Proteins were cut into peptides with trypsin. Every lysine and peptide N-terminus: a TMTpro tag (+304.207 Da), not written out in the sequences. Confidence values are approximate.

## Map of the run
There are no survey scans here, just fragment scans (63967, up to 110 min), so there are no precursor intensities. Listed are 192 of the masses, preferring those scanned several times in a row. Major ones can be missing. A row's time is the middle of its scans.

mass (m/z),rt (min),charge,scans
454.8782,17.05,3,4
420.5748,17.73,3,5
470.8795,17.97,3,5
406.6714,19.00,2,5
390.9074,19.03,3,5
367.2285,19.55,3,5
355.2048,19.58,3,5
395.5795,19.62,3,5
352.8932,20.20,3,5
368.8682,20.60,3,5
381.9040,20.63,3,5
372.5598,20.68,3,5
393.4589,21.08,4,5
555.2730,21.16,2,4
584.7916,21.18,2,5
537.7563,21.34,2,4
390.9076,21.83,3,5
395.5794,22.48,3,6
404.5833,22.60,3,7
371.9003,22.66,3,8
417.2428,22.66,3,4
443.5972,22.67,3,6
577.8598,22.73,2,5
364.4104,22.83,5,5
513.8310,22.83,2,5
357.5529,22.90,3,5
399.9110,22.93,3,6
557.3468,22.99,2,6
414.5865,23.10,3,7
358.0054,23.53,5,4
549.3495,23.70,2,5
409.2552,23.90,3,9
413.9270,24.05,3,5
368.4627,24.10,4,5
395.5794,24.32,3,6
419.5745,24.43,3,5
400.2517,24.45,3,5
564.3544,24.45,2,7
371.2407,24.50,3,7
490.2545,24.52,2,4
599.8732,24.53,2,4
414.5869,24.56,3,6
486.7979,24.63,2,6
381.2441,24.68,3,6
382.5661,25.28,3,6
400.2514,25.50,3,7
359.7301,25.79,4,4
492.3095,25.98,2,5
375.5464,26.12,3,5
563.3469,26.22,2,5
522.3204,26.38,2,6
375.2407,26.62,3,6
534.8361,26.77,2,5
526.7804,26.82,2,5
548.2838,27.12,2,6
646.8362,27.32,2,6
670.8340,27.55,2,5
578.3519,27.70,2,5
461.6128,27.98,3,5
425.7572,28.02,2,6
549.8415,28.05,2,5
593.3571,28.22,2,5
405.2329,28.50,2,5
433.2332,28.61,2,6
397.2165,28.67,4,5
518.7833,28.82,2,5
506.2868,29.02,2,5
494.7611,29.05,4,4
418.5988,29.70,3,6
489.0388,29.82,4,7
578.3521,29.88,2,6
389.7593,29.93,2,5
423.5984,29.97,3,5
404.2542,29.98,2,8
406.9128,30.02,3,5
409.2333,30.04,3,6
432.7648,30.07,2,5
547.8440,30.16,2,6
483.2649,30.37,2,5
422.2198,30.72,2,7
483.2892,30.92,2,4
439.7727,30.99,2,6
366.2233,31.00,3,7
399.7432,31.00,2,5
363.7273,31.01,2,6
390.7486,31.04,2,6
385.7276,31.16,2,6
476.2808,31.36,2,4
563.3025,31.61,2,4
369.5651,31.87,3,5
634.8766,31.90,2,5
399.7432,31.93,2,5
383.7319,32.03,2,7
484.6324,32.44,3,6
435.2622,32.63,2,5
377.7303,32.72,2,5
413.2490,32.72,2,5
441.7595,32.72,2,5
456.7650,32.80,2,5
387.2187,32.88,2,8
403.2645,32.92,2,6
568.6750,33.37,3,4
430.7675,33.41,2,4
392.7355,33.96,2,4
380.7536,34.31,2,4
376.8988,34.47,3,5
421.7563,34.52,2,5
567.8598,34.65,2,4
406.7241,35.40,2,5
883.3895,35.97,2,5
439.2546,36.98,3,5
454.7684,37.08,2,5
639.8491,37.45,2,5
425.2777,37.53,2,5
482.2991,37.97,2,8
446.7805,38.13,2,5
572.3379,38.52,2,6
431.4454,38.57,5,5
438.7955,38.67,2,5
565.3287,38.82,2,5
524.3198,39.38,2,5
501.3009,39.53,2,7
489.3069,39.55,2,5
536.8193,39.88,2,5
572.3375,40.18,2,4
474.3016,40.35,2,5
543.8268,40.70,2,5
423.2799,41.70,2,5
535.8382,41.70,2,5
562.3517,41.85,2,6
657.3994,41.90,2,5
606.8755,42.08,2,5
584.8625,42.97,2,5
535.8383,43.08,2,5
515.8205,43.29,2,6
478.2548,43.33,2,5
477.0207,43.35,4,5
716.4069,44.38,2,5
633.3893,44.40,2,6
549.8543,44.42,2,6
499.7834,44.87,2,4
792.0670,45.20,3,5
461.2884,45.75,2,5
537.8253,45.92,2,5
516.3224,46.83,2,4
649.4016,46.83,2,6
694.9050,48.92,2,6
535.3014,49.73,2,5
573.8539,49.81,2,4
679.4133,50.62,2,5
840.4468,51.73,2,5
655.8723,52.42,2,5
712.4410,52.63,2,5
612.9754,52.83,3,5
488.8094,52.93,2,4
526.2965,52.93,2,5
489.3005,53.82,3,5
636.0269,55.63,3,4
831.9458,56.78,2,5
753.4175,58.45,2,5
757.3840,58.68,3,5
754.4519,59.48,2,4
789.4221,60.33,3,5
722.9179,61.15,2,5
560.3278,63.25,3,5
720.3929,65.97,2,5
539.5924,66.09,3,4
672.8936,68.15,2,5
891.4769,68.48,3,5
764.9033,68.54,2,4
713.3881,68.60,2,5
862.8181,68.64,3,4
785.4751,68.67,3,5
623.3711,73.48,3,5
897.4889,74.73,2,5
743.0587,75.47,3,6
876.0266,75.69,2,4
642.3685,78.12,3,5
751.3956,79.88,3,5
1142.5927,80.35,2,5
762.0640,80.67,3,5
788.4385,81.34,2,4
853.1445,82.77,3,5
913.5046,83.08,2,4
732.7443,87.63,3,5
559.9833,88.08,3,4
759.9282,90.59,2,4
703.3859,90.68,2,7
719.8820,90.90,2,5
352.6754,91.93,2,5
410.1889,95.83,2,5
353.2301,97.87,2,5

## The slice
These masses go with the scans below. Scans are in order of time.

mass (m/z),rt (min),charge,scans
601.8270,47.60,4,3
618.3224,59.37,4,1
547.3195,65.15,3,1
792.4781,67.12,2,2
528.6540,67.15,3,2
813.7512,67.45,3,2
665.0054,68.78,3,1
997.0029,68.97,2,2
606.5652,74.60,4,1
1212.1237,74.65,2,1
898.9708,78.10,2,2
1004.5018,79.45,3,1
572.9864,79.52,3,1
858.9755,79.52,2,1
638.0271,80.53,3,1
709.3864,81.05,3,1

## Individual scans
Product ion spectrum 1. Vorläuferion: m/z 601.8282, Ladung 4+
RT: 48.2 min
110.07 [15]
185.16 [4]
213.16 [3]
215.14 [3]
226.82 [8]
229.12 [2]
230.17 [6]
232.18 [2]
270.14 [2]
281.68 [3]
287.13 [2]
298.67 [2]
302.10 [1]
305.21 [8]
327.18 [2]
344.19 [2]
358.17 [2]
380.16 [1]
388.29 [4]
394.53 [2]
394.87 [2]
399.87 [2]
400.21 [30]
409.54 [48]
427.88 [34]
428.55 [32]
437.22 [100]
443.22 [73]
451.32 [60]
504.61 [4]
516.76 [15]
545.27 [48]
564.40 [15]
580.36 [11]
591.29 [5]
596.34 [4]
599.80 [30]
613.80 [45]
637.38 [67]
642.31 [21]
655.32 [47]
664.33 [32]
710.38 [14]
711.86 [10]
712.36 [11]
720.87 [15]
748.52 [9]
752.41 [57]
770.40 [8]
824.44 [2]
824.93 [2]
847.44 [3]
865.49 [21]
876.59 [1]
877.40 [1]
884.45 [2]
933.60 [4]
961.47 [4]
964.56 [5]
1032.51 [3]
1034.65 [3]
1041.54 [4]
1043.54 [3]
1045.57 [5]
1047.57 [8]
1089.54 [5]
Peaks accounted for: y1+ = 451.32 | y2+ = 580.36 | y3+ = 637.38 | y4+ = 752.41 | y5+ = 865.49 | y6+ = 964.56 | b2+ = 596.34 | b4+ = 710.38 | b5+ = 847.44 | b6+ = 961.47 | b7+ = 1032.51 | b7++ = 516.76 | b8+ = 1089.54 | b8++ = 545.27 | b9++ = 613.80 | b9+++ = 409.54 | b10++ = 664.33 | b10+++ = 443.22 | b11++ = 720.87 | b12++ = 770.40 | b14++ = 884.45 | y2-H2O++ = 281.68 | b10-H2O++ = 655.32 | b11-H2O++ = 711.86 | internal-LV-CO = 185.16 | internal-LV = 213.16 | internal-TL = 215.14 | internal-IN(deam) = 229.12 | internal-N(deam)GE = 302.10 | Imm-H = 110.07 | whole tag = 305.21 | b11-H2O++ isotope = 712.36
Assignment: YQGGHNAGHTLVIN(deam)GEK
How sure: 0.99

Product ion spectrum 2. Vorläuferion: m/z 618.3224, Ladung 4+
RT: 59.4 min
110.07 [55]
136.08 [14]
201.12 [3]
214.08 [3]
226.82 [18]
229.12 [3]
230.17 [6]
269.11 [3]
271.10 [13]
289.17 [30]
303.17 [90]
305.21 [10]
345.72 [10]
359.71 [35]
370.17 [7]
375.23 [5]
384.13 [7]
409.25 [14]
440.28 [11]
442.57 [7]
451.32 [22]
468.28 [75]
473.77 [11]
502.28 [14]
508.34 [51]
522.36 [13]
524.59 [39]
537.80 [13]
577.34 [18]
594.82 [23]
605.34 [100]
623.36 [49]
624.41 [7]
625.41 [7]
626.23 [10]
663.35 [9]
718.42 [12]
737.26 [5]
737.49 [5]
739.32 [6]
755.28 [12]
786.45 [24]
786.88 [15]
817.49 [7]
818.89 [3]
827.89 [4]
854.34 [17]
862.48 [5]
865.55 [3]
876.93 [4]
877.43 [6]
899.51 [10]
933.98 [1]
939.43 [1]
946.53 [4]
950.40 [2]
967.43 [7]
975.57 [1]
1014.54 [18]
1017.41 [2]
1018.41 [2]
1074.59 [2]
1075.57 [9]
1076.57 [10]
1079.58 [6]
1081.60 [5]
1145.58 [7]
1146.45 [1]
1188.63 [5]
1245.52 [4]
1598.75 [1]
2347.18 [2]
Peaks accounted for: y1+ = 451.32 | y2+ = 508.34 | y3+ = 623.36 | y5+ = 899.51 | y6+ = 1014.54 | y7+ = 1145.58 | y13++ = 876.93 | b1+ = 468.28 | b2+ = 605.34 | b2++ = 303.17 | b3+ = 718.42 | b3++ = 359.71 | b4+ = 817.49 | b4++ = 409.25 | b5+ = 946.53 | b5++ = 473.77 | b6++ = 502.28 | b7+ = 1074.59 | b7++ = 537.80 | b8+ = 1188.63 | b8++ = 594.82 | b9++ = 663.35 | b9+++ = 442.57 | b11+++ = 524.59 | y12-NH3++ = 818.89 | a1+ = 440.28 | a2+ = 577.34 | internal-VE-CO = 201.12 | internal-VE = 229.12 | internal-HM = 269.11 | internal-HMD = 384.13 | Imm-H = 110.07 | Imm-Y = 136.08 | whole tag = 305.21 | y13++ isotope = 877.43
Assignment: YHIVEGANHMDLYDGK
How sure: 0.99

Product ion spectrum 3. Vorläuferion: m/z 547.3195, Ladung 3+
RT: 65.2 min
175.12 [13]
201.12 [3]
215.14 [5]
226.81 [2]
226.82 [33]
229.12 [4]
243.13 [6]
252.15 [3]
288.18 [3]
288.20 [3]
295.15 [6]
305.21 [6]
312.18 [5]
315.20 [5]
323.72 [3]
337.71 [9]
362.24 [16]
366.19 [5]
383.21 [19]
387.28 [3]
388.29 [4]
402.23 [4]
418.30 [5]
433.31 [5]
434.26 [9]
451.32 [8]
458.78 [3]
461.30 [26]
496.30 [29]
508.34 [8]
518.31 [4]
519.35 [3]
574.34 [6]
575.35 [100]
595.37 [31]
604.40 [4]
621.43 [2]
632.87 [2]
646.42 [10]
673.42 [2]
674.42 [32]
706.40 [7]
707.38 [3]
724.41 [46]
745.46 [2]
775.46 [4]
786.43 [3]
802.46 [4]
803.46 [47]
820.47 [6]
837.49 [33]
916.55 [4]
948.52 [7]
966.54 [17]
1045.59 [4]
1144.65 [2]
Peaks accounted for: y1+ = 175.12 | y2+ = 312.18 | y3+ = 383.21 | y4+ = 496.30 | y5+ = 595.37 | y6+ = 724.41 | y7+ = 837.49 | y8+ = 966.54 | b1+ = 362.24 | b2+ = 461.30 | b3+ = 575.35 | b4+ = 674.42 | b5+ = 803.46 | b6+ = 916.55 | b7+ = 1045.59 | b8+ = 1144.65 | y2-NH3+ = 295.15 | y3-NH3+ = 366.19 | y6-H2O+ = 706.40 | y6-NH3+ = 707.38 | y7-NH3+ = 820.47 | y8-H2O+ = 948.52 | b5-NH3+ = 786.43 | a2+ = 433.31 | a4+ = 646.42 | a5+ = 775.46 | internal-VE-CO = 201.12 | internal-EI-CO = 215.14 | internal-VE = 229.12 | internal-EI = 243.13 | whole tag = 305.21
Assignment: GVNVEIEVIAHR
How sure: 0.70
Could also be: GVNVEIEVLAHR (prob. 0.30)

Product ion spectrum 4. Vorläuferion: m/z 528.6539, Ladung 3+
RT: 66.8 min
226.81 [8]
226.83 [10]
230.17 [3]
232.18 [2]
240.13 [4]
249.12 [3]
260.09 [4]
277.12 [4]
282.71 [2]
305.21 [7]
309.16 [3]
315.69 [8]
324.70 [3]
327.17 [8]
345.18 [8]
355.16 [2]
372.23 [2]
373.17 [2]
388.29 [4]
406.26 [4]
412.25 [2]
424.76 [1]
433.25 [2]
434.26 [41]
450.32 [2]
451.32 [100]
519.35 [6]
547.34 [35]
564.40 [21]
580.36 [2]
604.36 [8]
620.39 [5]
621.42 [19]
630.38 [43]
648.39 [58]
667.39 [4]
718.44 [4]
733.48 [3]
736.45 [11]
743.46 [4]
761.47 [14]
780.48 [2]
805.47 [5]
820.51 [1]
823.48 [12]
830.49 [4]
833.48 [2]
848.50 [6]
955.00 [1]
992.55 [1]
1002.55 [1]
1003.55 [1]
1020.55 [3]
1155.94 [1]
Peaks accounted for: y1+ = 451.32 | y2+ = 564.40 | y2++ = 282.71 | y3+ = 621.42 | y4+ = 736.45 | y5+ = 823.48 | y5++ = 412.25 | b1+ = 434.26 | b2+ = 547.34 | b3+ = 648.39 | b4+ = 761.47 | b5+ = 848.50 | b7+ = 1020.55 | y4-H2O+ = 718.44 | y5-H2O+ = 805.47 | b3-H2O+ = 630.38 | b4-H2O+ = 743.46 | b5-H2O+ = 830.49 | b7-H2O+ = 1002.55 | a1+ = 406.26 | a2+ = 519.35 | a3+ = 620.39 | a4+ = 733.48 | a5+ = 820.51 | a7+ = 992.55 | internal-SN(deam)G = 260.09 | internal-LSN(deam)G = 373.17 | whole tag = 305.21 | b7-H2O+ isotope = 1003.55
Assignment: EITLSN(deam)GLK
How sure: 0.99

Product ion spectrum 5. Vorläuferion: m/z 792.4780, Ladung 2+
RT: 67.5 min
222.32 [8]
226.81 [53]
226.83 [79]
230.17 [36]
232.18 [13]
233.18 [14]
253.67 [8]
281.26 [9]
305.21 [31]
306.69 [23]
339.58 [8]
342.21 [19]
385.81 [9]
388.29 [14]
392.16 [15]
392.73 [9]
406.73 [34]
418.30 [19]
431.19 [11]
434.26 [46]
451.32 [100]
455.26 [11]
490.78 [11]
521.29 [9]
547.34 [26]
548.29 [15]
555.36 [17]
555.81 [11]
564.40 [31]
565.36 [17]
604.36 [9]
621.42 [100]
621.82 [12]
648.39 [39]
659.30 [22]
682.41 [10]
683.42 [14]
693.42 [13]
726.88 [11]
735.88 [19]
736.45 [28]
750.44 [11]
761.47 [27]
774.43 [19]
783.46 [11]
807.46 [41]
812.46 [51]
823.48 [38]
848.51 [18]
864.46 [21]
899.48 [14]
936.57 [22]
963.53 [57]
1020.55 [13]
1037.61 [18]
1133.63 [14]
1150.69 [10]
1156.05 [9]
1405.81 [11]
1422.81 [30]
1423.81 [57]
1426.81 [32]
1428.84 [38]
The same neutral mass as scan 4, in a different charge state. The peaks in common include that scan's b4+, b5+, b7+, y1+, y2+, y3+, y4+ and y5+.
Peaks accounted for: y1+ = 451.32 | y2+ = 564.40 | y3+ = 621.42 | y4+ = 736.45 | y5+ = 823.48 | y6+ = 936.57 | y7+ = 1037.61 | y8+ = 1150.69 | b1+ = 434.26 | b2+ = 547.34 | b3+ = 648.39 | b4+ = 761.47 | b5+ = 848.51 | b6+ = 963.53 | b7+ = 1020.55 | b8+ = 1133.63 | precursor-H2O++ = 783.46 | whole tag = 305.21
Assignment: EITLSN(deam)GLK
How sure: 0.99

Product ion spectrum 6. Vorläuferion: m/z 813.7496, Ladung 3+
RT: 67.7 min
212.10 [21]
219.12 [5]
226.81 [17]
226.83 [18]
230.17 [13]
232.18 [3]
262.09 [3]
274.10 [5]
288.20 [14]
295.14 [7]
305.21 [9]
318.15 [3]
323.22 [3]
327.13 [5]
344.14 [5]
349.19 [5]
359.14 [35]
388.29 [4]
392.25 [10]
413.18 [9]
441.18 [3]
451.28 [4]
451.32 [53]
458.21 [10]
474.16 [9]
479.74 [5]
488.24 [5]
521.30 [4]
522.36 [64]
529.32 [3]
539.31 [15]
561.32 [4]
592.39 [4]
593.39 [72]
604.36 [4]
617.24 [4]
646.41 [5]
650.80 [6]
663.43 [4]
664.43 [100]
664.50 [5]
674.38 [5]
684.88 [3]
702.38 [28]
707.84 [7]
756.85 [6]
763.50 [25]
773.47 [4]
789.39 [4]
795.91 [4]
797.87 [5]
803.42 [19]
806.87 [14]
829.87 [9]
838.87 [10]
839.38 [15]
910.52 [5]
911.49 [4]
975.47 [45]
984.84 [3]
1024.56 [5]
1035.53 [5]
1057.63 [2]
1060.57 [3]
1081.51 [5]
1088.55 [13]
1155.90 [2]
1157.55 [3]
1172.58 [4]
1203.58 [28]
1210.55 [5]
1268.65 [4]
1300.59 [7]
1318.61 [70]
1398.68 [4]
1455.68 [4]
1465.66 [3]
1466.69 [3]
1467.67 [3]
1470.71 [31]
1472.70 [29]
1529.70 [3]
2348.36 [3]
Peaks accounted for: y1+ = 451.32 | y2+ = 522.36 | y3+ = 593.39 | y4+ = 664.43 | y5+ = 763.50 | y6+ = 910.52 | y8++ = 561.32 | b1+ = 392.25 | b2+ = 539.31 | b3+ = 702.38 | b4+ = 803.42 | b6+ = 975.47 | b7+ = 1088.55 | b8+ = 1203.58 | b9+ = 1318.61 | b11+ = 1529.70 | y8-CH4SO+ = 1057.63 | y8-CH4SO++ = 529.32 | b2-H2O+ = 521.30 | b9-H2O+ = 1300.59 | a3+ = 674.38 | internal-PN = 212.10 | internal-NM(ox) = 262.09 | internal-TGD = 274.10 | internal-M(ox)VA = 318.15 | internal-DPN = 327.13 | internal-DLD = 344.14 | internal-PNM(ox) = 359.14 | internal-PNM(ox)V = 458.21 | internal-DPNM(ox) = 474.16 | whole tag = 305.21
Assignment: SFYTGDLDDPNM(ox)VAAAK
How sure: 0.99

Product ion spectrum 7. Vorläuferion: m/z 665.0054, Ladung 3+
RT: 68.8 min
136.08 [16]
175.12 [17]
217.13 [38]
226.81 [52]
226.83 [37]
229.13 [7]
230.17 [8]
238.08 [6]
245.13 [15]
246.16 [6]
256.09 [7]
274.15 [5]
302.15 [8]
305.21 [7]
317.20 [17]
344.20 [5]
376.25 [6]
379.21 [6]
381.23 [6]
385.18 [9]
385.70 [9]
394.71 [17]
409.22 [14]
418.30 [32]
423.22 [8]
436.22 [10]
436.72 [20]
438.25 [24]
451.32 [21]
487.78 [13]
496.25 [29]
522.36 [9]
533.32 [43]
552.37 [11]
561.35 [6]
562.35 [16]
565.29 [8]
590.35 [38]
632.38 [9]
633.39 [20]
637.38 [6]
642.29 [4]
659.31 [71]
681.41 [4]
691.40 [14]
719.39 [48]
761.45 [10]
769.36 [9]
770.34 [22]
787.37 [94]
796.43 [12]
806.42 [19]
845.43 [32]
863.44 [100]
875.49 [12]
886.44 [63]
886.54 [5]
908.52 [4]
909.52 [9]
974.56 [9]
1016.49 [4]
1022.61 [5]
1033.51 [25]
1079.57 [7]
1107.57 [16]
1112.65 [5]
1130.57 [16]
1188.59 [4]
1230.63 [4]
Peaks accounted for: y1+ = 175.12 | y2+ = 246.16 | y3+ = 409.22 | y4+ = 496.25 | y5+ = 659.31 | y6+ = 787.37 | y7+ = 886.44 | y8+ = 1033.51 | y9+ = 1130.57 | b1+ = 418.30 | b2+ = 533.32 | b3+ = 590.35 | b4+ = 719.39 | b5+ = 806.42 | b6+ = 863.44 | b8+ = 1107.57 | y2-NH3+ = 229.13 | y5-NH3+ = 642.29 | y6-H2O+ = 769.36 | y6-NH3+ = 770.34 | y6-H2O++ = 385.18 | y8-NH3+ = 1016.49 | b6-H2O+ = 845.43 | a3+ = 562.35 | a4+ = 691.40 | a8+ = 1079.57 | internal-PF-CO = 217.13 | internal-PF = 245.13 | internal-GPF = 302.15 | internal-PFV = 344.20 | Imm-Y = 136.08 | whole tag = 305.21
Assignment: LDGESGPFVQYSYAR
How sure: 0.99

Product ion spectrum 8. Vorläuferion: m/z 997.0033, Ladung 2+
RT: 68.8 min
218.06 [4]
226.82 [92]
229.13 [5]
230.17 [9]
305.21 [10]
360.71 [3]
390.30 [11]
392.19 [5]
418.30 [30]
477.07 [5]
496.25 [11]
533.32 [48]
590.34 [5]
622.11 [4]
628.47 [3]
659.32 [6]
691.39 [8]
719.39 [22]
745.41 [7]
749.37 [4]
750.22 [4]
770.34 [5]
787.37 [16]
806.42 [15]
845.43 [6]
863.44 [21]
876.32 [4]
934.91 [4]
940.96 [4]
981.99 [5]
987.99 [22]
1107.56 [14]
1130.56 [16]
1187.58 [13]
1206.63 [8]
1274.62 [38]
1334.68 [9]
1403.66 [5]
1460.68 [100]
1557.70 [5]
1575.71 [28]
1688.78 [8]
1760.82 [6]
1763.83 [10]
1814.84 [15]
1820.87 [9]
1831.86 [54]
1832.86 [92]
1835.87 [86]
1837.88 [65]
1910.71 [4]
The same neutral mass as scan 7, at another charge and at about the same time. Recurring here: that scan's b4+, b5+, b6+, b8+, y4+, y5+, y6+ and y9+.
Peaks accounted for: y4+ = 496.25 | y5+ = 659.32 | y6+ = 787.37 | y9+ = 1130.56 | y10+ = 1187.58 | y11+ = 1274.62 | y12+ = 1403.66 | y13+ = 1460.68 | y14+ = 1575.71 | b1+ = 418.30 | b2+ = 533.32 | b3+ = 590.34 | b4+ = 719.39 | b5+ = 806.42 | b6+ = 863.44 | b8+ = 1107.56 | b9+ = 1206.63 | b10+ = 1334.68 | y2-NH3+ = 229.13 | y3-NH3+ = 392.19 | y6-NH3+ = 770.34 | y14-H2O+ = 1557.70 | b6-H2O+ = 845.43 | a1+ = 390.30 | a4+ = 691.39 | precursor-H2O++ = 987.99 | whole tag = 305.21
Assignment: LDGESGPFVQYSYAR
How sure: 0.99

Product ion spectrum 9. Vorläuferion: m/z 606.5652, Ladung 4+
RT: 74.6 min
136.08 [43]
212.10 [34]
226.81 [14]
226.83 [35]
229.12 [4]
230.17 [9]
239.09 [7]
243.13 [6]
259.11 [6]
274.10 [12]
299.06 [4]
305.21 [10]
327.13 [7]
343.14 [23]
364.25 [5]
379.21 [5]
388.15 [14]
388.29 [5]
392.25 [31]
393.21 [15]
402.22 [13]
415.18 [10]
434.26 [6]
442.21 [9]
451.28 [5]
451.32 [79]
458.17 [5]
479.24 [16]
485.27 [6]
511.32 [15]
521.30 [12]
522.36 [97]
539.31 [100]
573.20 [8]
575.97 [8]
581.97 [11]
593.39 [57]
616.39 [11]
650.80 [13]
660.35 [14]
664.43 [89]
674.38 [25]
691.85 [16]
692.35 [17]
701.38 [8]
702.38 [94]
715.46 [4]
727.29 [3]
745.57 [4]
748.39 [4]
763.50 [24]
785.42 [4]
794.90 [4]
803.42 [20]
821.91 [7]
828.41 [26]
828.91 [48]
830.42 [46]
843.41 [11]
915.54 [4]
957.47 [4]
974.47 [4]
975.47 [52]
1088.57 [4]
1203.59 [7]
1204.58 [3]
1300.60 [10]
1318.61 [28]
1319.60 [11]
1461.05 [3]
Relative to scan 6, this peptide measures about 16.00 Da lighter. Recurring here: that scan's b7+, b8+, b9+, y1+, y2+, y3+, y4+ and y5+.
Peaks accounted for: y1+ = 451.32 | y2+ = 522.36 | y3+ = 593.39 | y4+ = 664.43 | y5+ = 763.50 | b1+ = 392.25 | b2+ = 539.31 | b3+ = 702.38 | b4+ = 803.42 | b6+ = 975.47 | b7+ = 1088.57 | b8+ = 1203.59 | b9+ = 1318.61 | b2-H2O+ = 521.30 | b4-H2O+ = 785.42 | b6-H2O+ = 957.47 | b9-H2O+ = 1300.60 | a1+ = 364.25 | a2+ = 511.32 | a3+ = 674.38 | internal-PN = 212.10 | internal-DL = 229.12 | internal-TGD = 274.10 | internal-DPN = 327.13 | internal-PNM = 343.14 | internal-PNMV = 442.21 | internal-DPNM = 458.17 | Imm-Y = 136.08 | whole tag = 305.21
Assignment: SFYTGDLDDPNMVAAAK
How sure: 0.99

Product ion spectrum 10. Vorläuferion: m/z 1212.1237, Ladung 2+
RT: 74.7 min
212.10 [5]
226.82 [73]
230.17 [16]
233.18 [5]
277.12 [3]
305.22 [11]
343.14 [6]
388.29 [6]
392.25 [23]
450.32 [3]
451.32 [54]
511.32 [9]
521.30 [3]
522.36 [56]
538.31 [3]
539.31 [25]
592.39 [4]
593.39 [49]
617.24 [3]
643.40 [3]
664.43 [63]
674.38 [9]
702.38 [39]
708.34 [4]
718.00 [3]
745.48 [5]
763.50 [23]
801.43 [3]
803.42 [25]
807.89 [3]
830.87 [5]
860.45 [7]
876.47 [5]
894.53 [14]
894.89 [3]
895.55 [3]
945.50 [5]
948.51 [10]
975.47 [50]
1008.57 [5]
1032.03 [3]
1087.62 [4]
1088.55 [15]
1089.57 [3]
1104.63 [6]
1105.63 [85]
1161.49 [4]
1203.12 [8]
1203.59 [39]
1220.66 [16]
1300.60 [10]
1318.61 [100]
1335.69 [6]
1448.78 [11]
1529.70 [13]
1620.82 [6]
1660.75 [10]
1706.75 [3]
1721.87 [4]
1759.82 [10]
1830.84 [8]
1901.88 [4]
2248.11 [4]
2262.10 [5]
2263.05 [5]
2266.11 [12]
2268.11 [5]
The same neutral mass as scan 9, in a different charge state and at about the same time. Recurring here: scan 9's b7+, b8+, b9+, y1+, y2+, y3+, y4+ and y5+.
Peaks accounted for: y1+ = 451.32 | y2+ = 522.36 | y3+ = 593.39 | y4+ = 664.43 | y5+ = 763.50 | y6+ = 894.53 | y7+ = 1008.57 | y8+ = 1105.63 | y9+ = 1220.66 | y10+ = 1335.69 | y11+ = 1448.78 | y13+ = 1620.82 | y14+ = 1721.87 | b1+ = 392.25 | b2+ = 539.31 | b3+ = 702.38 | b4+ = 803.42 | b5+ = 860.45 | b6+ = 975.47 | b7+ = 1088.55 | b8+ = 1203.59 | b9+ = 1318.61 | b11+ = 1529.70 | b12+ = 1660.75 | b13+ = 1759.82 | b14+ = 1830.84 | b15+ = 1901.88 | b2-H2O+ = 521.30 | b9-H2O+ = 1300.60 | a2+ = 511.32 | a3+ = 674.38 | precursor-H2O++ = 1203.12 | internal-PN = 212.10 | internal-PNM = 343.14 | whole tag = 305.22
Assignment: SFYTGDLDDPNMVAAAK
How sure: 0.99

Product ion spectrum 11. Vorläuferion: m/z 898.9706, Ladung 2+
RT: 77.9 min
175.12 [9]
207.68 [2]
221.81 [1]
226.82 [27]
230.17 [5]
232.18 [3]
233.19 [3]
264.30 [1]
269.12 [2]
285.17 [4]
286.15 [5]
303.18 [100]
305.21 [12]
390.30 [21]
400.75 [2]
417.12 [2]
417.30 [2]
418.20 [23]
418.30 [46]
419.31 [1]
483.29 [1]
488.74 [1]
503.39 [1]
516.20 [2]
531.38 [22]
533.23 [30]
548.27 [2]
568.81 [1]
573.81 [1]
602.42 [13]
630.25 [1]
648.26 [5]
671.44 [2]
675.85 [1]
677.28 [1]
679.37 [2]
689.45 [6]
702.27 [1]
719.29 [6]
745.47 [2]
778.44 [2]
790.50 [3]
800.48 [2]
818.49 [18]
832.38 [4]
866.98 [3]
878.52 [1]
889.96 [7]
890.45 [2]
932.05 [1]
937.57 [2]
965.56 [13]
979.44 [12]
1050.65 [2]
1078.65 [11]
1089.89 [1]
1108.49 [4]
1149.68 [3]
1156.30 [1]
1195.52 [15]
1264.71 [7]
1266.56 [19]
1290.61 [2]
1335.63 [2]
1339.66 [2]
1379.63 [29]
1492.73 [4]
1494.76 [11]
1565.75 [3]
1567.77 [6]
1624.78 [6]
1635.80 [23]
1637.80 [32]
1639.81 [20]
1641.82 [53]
Peaks accounted for: y1+ = 175.12 | y2+ = 303.18 | y3+ = 418.20 | y4+ = 533.23 | y5+ = 648.26 | y6+ = 719.29 | y7+ = 832.38 | y8+ = 979.44 | y9+ = 1108.49 | y10+ = 1195.52 | y11+ = 1266.56 | y12+ = 1379.63 | b1+ = 418.30 | b2+ = 531.38 | b3+ = 602.42 | b4+ = 689.45 | b5+ = 818.49 | b6+ = 965.56 | b7+ = 1078.65 | b8+ = 1149.68 | b9+ = 1264.71 | b11+ = 1494.76 | y2-H2O+ = 285.17 | y2-NH3+ = 286.15 | y4-NH3+ = 516.20 | y5-H2O+ = 630.25 | y6-NH3+ = 702.27 | b4-H2O+ = 671.44 | b5-H2O+ = 800.48 | a1+ = 390.30 | a2+ = 503.39 | a5+ = 790.50 | a6+ = 937.57 | a7+ = 1050.65 | precursor-H2O++ = 889.96 | precursor-NH3++ = 890.45 | internal-ADDD = 417.12 | whole tag = 305.21
Assignment: IIASEFLADDDQR
How sure: 0.99

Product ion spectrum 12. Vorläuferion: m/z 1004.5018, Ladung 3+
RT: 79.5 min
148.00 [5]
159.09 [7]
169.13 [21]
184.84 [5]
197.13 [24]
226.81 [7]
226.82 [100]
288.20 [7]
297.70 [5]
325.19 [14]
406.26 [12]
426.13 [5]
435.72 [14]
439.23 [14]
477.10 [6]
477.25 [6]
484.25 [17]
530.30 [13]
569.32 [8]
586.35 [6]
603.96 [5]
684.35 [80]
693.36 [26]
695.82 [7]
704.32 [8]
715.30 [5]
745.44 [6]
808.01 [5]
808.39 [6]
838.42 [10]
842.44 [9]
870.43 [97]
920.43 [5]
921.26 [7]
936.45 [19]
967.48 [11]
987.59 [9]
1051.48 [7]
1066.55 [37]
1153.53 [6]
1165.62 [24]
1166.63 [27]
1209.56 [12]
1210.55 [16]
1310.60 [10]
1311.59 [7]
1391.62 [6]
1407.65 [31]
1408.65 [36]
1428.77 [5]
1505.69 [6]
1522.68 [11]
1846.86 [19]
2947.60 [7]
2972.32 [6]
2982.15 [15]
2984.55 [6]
Peaks accounted for: y2+ = 288.20 | y5+ = 530.30 | y6+ = 693.36 | y7+ = 808.39 | y8+ = 936.45 | y9+ = 1051.48 | y11+ = 1209.56 | y12+ = 1310.60 | y13+ = 1407.65 | y13++ = 704.32 | b1+ = 406.26 | b2+ = 569.32 | b3+ = 684.35 | b4+ = 870.43 | b5+ = 967.48 | b6+ = 1066.55 | b7+ = 1165.62 | y13-NH3++ = 695.82 | a4+ = 842.44 | internal-PV-CO = 169.13 | internal-PV = 197.13 | internal-PVQ = 325.19 | internal-PVQN = 439.23 | Imm-W = 159.09 | b7+ isotope = 1166.63 | y11+ isotope = 1210.55 | y13+ isotope = 1408.65
Assignment: TYDWPVVPVQNPTGTDQDYGANLR at M+1
How sure: 0.90
Could also be: TYDWPVVPVQN(deam)PTGTDQDYGANLR (prob. 0.05)

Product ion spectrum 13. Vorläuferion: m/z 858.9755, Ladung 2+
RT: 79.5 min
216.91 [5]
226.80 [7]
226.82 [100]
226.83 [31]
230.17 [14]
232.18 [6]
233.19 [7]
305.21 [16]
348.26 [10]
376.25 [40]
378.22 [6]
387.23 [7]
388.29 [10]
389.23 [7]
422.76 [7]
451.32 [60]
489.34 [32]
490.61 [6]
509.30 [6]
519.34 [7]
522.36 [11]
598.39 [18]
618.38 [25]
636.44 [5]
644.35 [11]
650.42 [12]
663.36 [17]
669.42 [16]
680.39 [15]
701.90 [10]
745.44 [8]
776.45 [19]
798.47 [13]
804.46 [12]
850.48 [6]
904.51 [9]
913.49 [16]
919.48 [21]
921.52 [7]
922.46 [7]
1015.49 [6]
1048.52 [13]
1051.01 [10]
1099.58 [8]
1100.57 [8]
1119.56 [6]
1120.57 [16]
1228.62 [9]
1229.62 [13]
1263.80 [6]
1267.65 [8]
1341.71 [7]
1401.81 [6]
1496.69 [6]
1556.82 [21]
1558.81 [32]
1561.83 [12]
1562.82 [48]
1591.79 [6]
Peaks accounted for: y1+ = 451.32 | y2+ = 598.39 | y3+ = 669.42 | y4+ = 798.47 | y5+ = 913.49 | y6+ = 1099.58 | y7+ = 1228.62 | y8+ = 1341.71 | b1+ = 376.25 | b2+ = 489.34 | b3+ = 618.38 | b4+ = 804.46 | b5+ = 919.48 | b6+ = 1048.52 | b7+ = 1119.56 | a1+ = 348.26 | whole tag = 305.21 | y6+ isotope = 1100.57
Assignment: AIEWDEAFK
How sure: 0.99

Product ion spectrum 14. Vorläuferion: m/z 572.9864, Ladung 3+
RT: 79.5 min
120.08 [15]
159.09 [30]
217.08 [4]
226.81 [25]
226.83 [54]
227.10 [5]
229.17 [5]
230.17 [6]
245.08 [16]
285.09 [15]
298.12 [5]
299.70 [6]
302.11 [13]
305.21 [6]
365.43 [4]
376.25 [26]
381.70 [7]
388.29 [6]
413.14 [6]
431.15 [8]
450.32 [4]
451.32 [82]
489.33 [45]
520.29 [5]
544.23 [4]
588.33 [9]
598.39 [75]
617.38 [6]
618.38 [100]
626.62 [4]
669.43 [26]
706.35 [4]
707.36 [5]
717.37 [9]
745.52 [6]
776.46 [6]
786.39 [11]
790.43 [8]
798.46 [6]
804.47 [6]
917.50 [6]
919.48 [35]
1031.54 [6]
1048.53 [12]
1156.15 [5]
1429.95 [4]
Same neutral mass as scan 13, in a different charge state and at about the same time. Shared peaks include that scan's b2+, b3+, b5+, b6+, y1+, y2+, y3+ and y4+.
Peaks accounted for: y1+ = 451.32 | y2+ = 598.39 | y2++ = 299.70 | y3+ = 669.43 | y4+ = 798.46 | b1+ = 376.25 | b2+ = 489.33 | b3+ = 618.38 | b5+ = 919.48 | b6+ = 1048.53 | internal-DE-CO = 217.08 | internal-DE = 245.08 | internal-WD = 302.11 | internal-EWD-H2O = 413.14 | internal-EWD = 431.15 | Imm-F = 120.08 | Imm-W = 159.09 | whole tag = 305.21
Assignment: AIEWDEAFK
How sure: 0.99

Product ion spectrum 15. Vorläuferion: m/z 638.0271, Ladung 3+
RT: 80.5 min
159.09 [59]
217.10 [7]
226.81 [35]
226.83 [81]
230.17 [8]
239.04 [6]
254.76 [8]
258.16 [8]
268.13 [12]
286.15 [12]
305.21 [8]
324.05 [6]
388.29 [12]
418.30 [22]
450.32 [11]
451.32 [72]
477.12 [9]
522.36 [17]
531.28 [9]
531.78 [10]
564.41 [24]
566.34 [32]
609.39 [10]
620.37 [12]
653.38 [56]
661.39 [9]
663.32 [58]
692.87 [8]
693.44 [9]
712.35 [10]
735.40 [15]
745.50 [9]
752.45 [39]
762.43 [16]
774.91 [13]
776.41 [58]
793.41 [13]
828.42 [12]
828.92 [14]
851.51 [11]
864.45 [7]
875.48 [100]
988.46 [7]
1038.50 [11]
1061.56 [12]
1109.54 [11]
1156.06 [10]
Peaks accounted for: y1+ = 451.32 | y2+ = 566.34 | y3+ = 653.38 | y4+ = 752.45 | y5+ = 851.51 | b3+ = 663.32 | b4+ = 776.41 | b5+ = 875.48 | b6+ = 1061.56 | internal-VW-CO = 258.16 | internal-VW = 286.15 | Imm-W = 159.09 | whole tag = 305.21
Assignment: ENDLVWVVSDK
How sure: 0.99

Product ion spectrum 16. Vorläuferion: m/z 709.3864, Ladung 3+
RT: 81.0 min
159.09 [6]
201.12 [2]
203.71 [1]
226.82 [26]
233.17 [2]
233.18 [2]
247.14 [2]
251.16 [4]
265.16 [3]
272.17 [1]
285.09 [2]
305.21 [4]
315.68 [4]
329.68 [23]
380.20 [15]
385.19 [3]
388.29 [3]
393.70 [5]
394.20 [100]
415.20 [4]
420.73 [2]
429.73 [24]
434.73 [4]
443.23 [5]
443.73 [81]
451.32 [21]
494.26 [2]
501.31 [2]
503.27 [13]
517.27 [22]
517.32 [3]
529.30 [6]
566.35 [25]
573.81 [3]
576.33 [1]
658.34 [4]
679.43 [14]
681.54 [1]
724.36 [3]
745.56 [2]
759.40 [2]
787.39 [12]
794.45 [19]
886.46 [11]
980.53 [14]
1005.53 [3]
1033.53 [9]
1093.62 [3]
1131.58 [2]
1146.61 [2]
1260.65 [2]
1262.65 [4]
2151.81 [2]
Peaks accounted for: y1+ = 451.32 | y2+ = 566.35 | y3+ = 679.43 | y4+ = 794.45 | y5+ = 980.53 | y6+ = 1093.62 | b2+ = 529.30 | b2++ = 265.16 | b3+ = 658.34 | b3++ = 329.68 | b4+ = 787.39 | b4++ = 394.20 | b5+ = 886.46 | b5++ = 443.73 | b6+ = 1033.53 | b6++ = 517.27 | b7+ = 1146.61 | b7++ = 573.81 | b9++ = 724.36 | b4-H2O++ = 385.19 | b5-H2O++ = 434.73 | a2+ = 501.31 | a6+ = 1005.53 | internal-VF = 247.14 | internal-LWD = 415.20 | Imm-W = 159.09 | whole tag = 305.21
Assignment: SHEEVFLWDLDK
How sure: 0.50
Could also be: SHEEVFIWDLDK (prob. 0.50)

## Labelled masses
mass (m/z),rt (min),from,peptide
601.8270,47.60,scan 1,YQGGHNAGHTLVIN(deam)GEK
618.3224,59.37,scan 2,YHIVEGANHMDLYDGK
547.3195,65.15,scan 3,GVNVEIEVIAHR (I or L uncertain)
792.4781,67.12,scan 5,EITLSN(deam)GLK
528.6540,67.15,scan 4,EITLSN(deam)GLK
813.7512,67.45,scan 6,SFYTGDLDDPNM(ox)VAAAK
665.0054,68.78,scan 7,LDGESGPFVQYSYAR
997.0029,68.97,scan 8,LDGESGPFVQYSYAR
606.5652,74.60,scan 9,SFYTGDLDDPNMVAAAK
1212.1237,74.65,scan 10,SFYTGDLDDPNMVAAAK
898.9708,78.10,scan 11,IIASEFLADDDQR
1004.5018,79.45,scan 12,TYDWPVVPVQNPTGTDQDYGANLR at M+1
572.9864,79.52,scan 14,AIEWDEAFK
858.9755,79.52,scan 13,AIEWDEAFK
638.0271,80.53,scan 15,ENDLVWVVSDK
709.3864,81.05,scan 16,SHEEVFLWDLDK (I or L uncertain)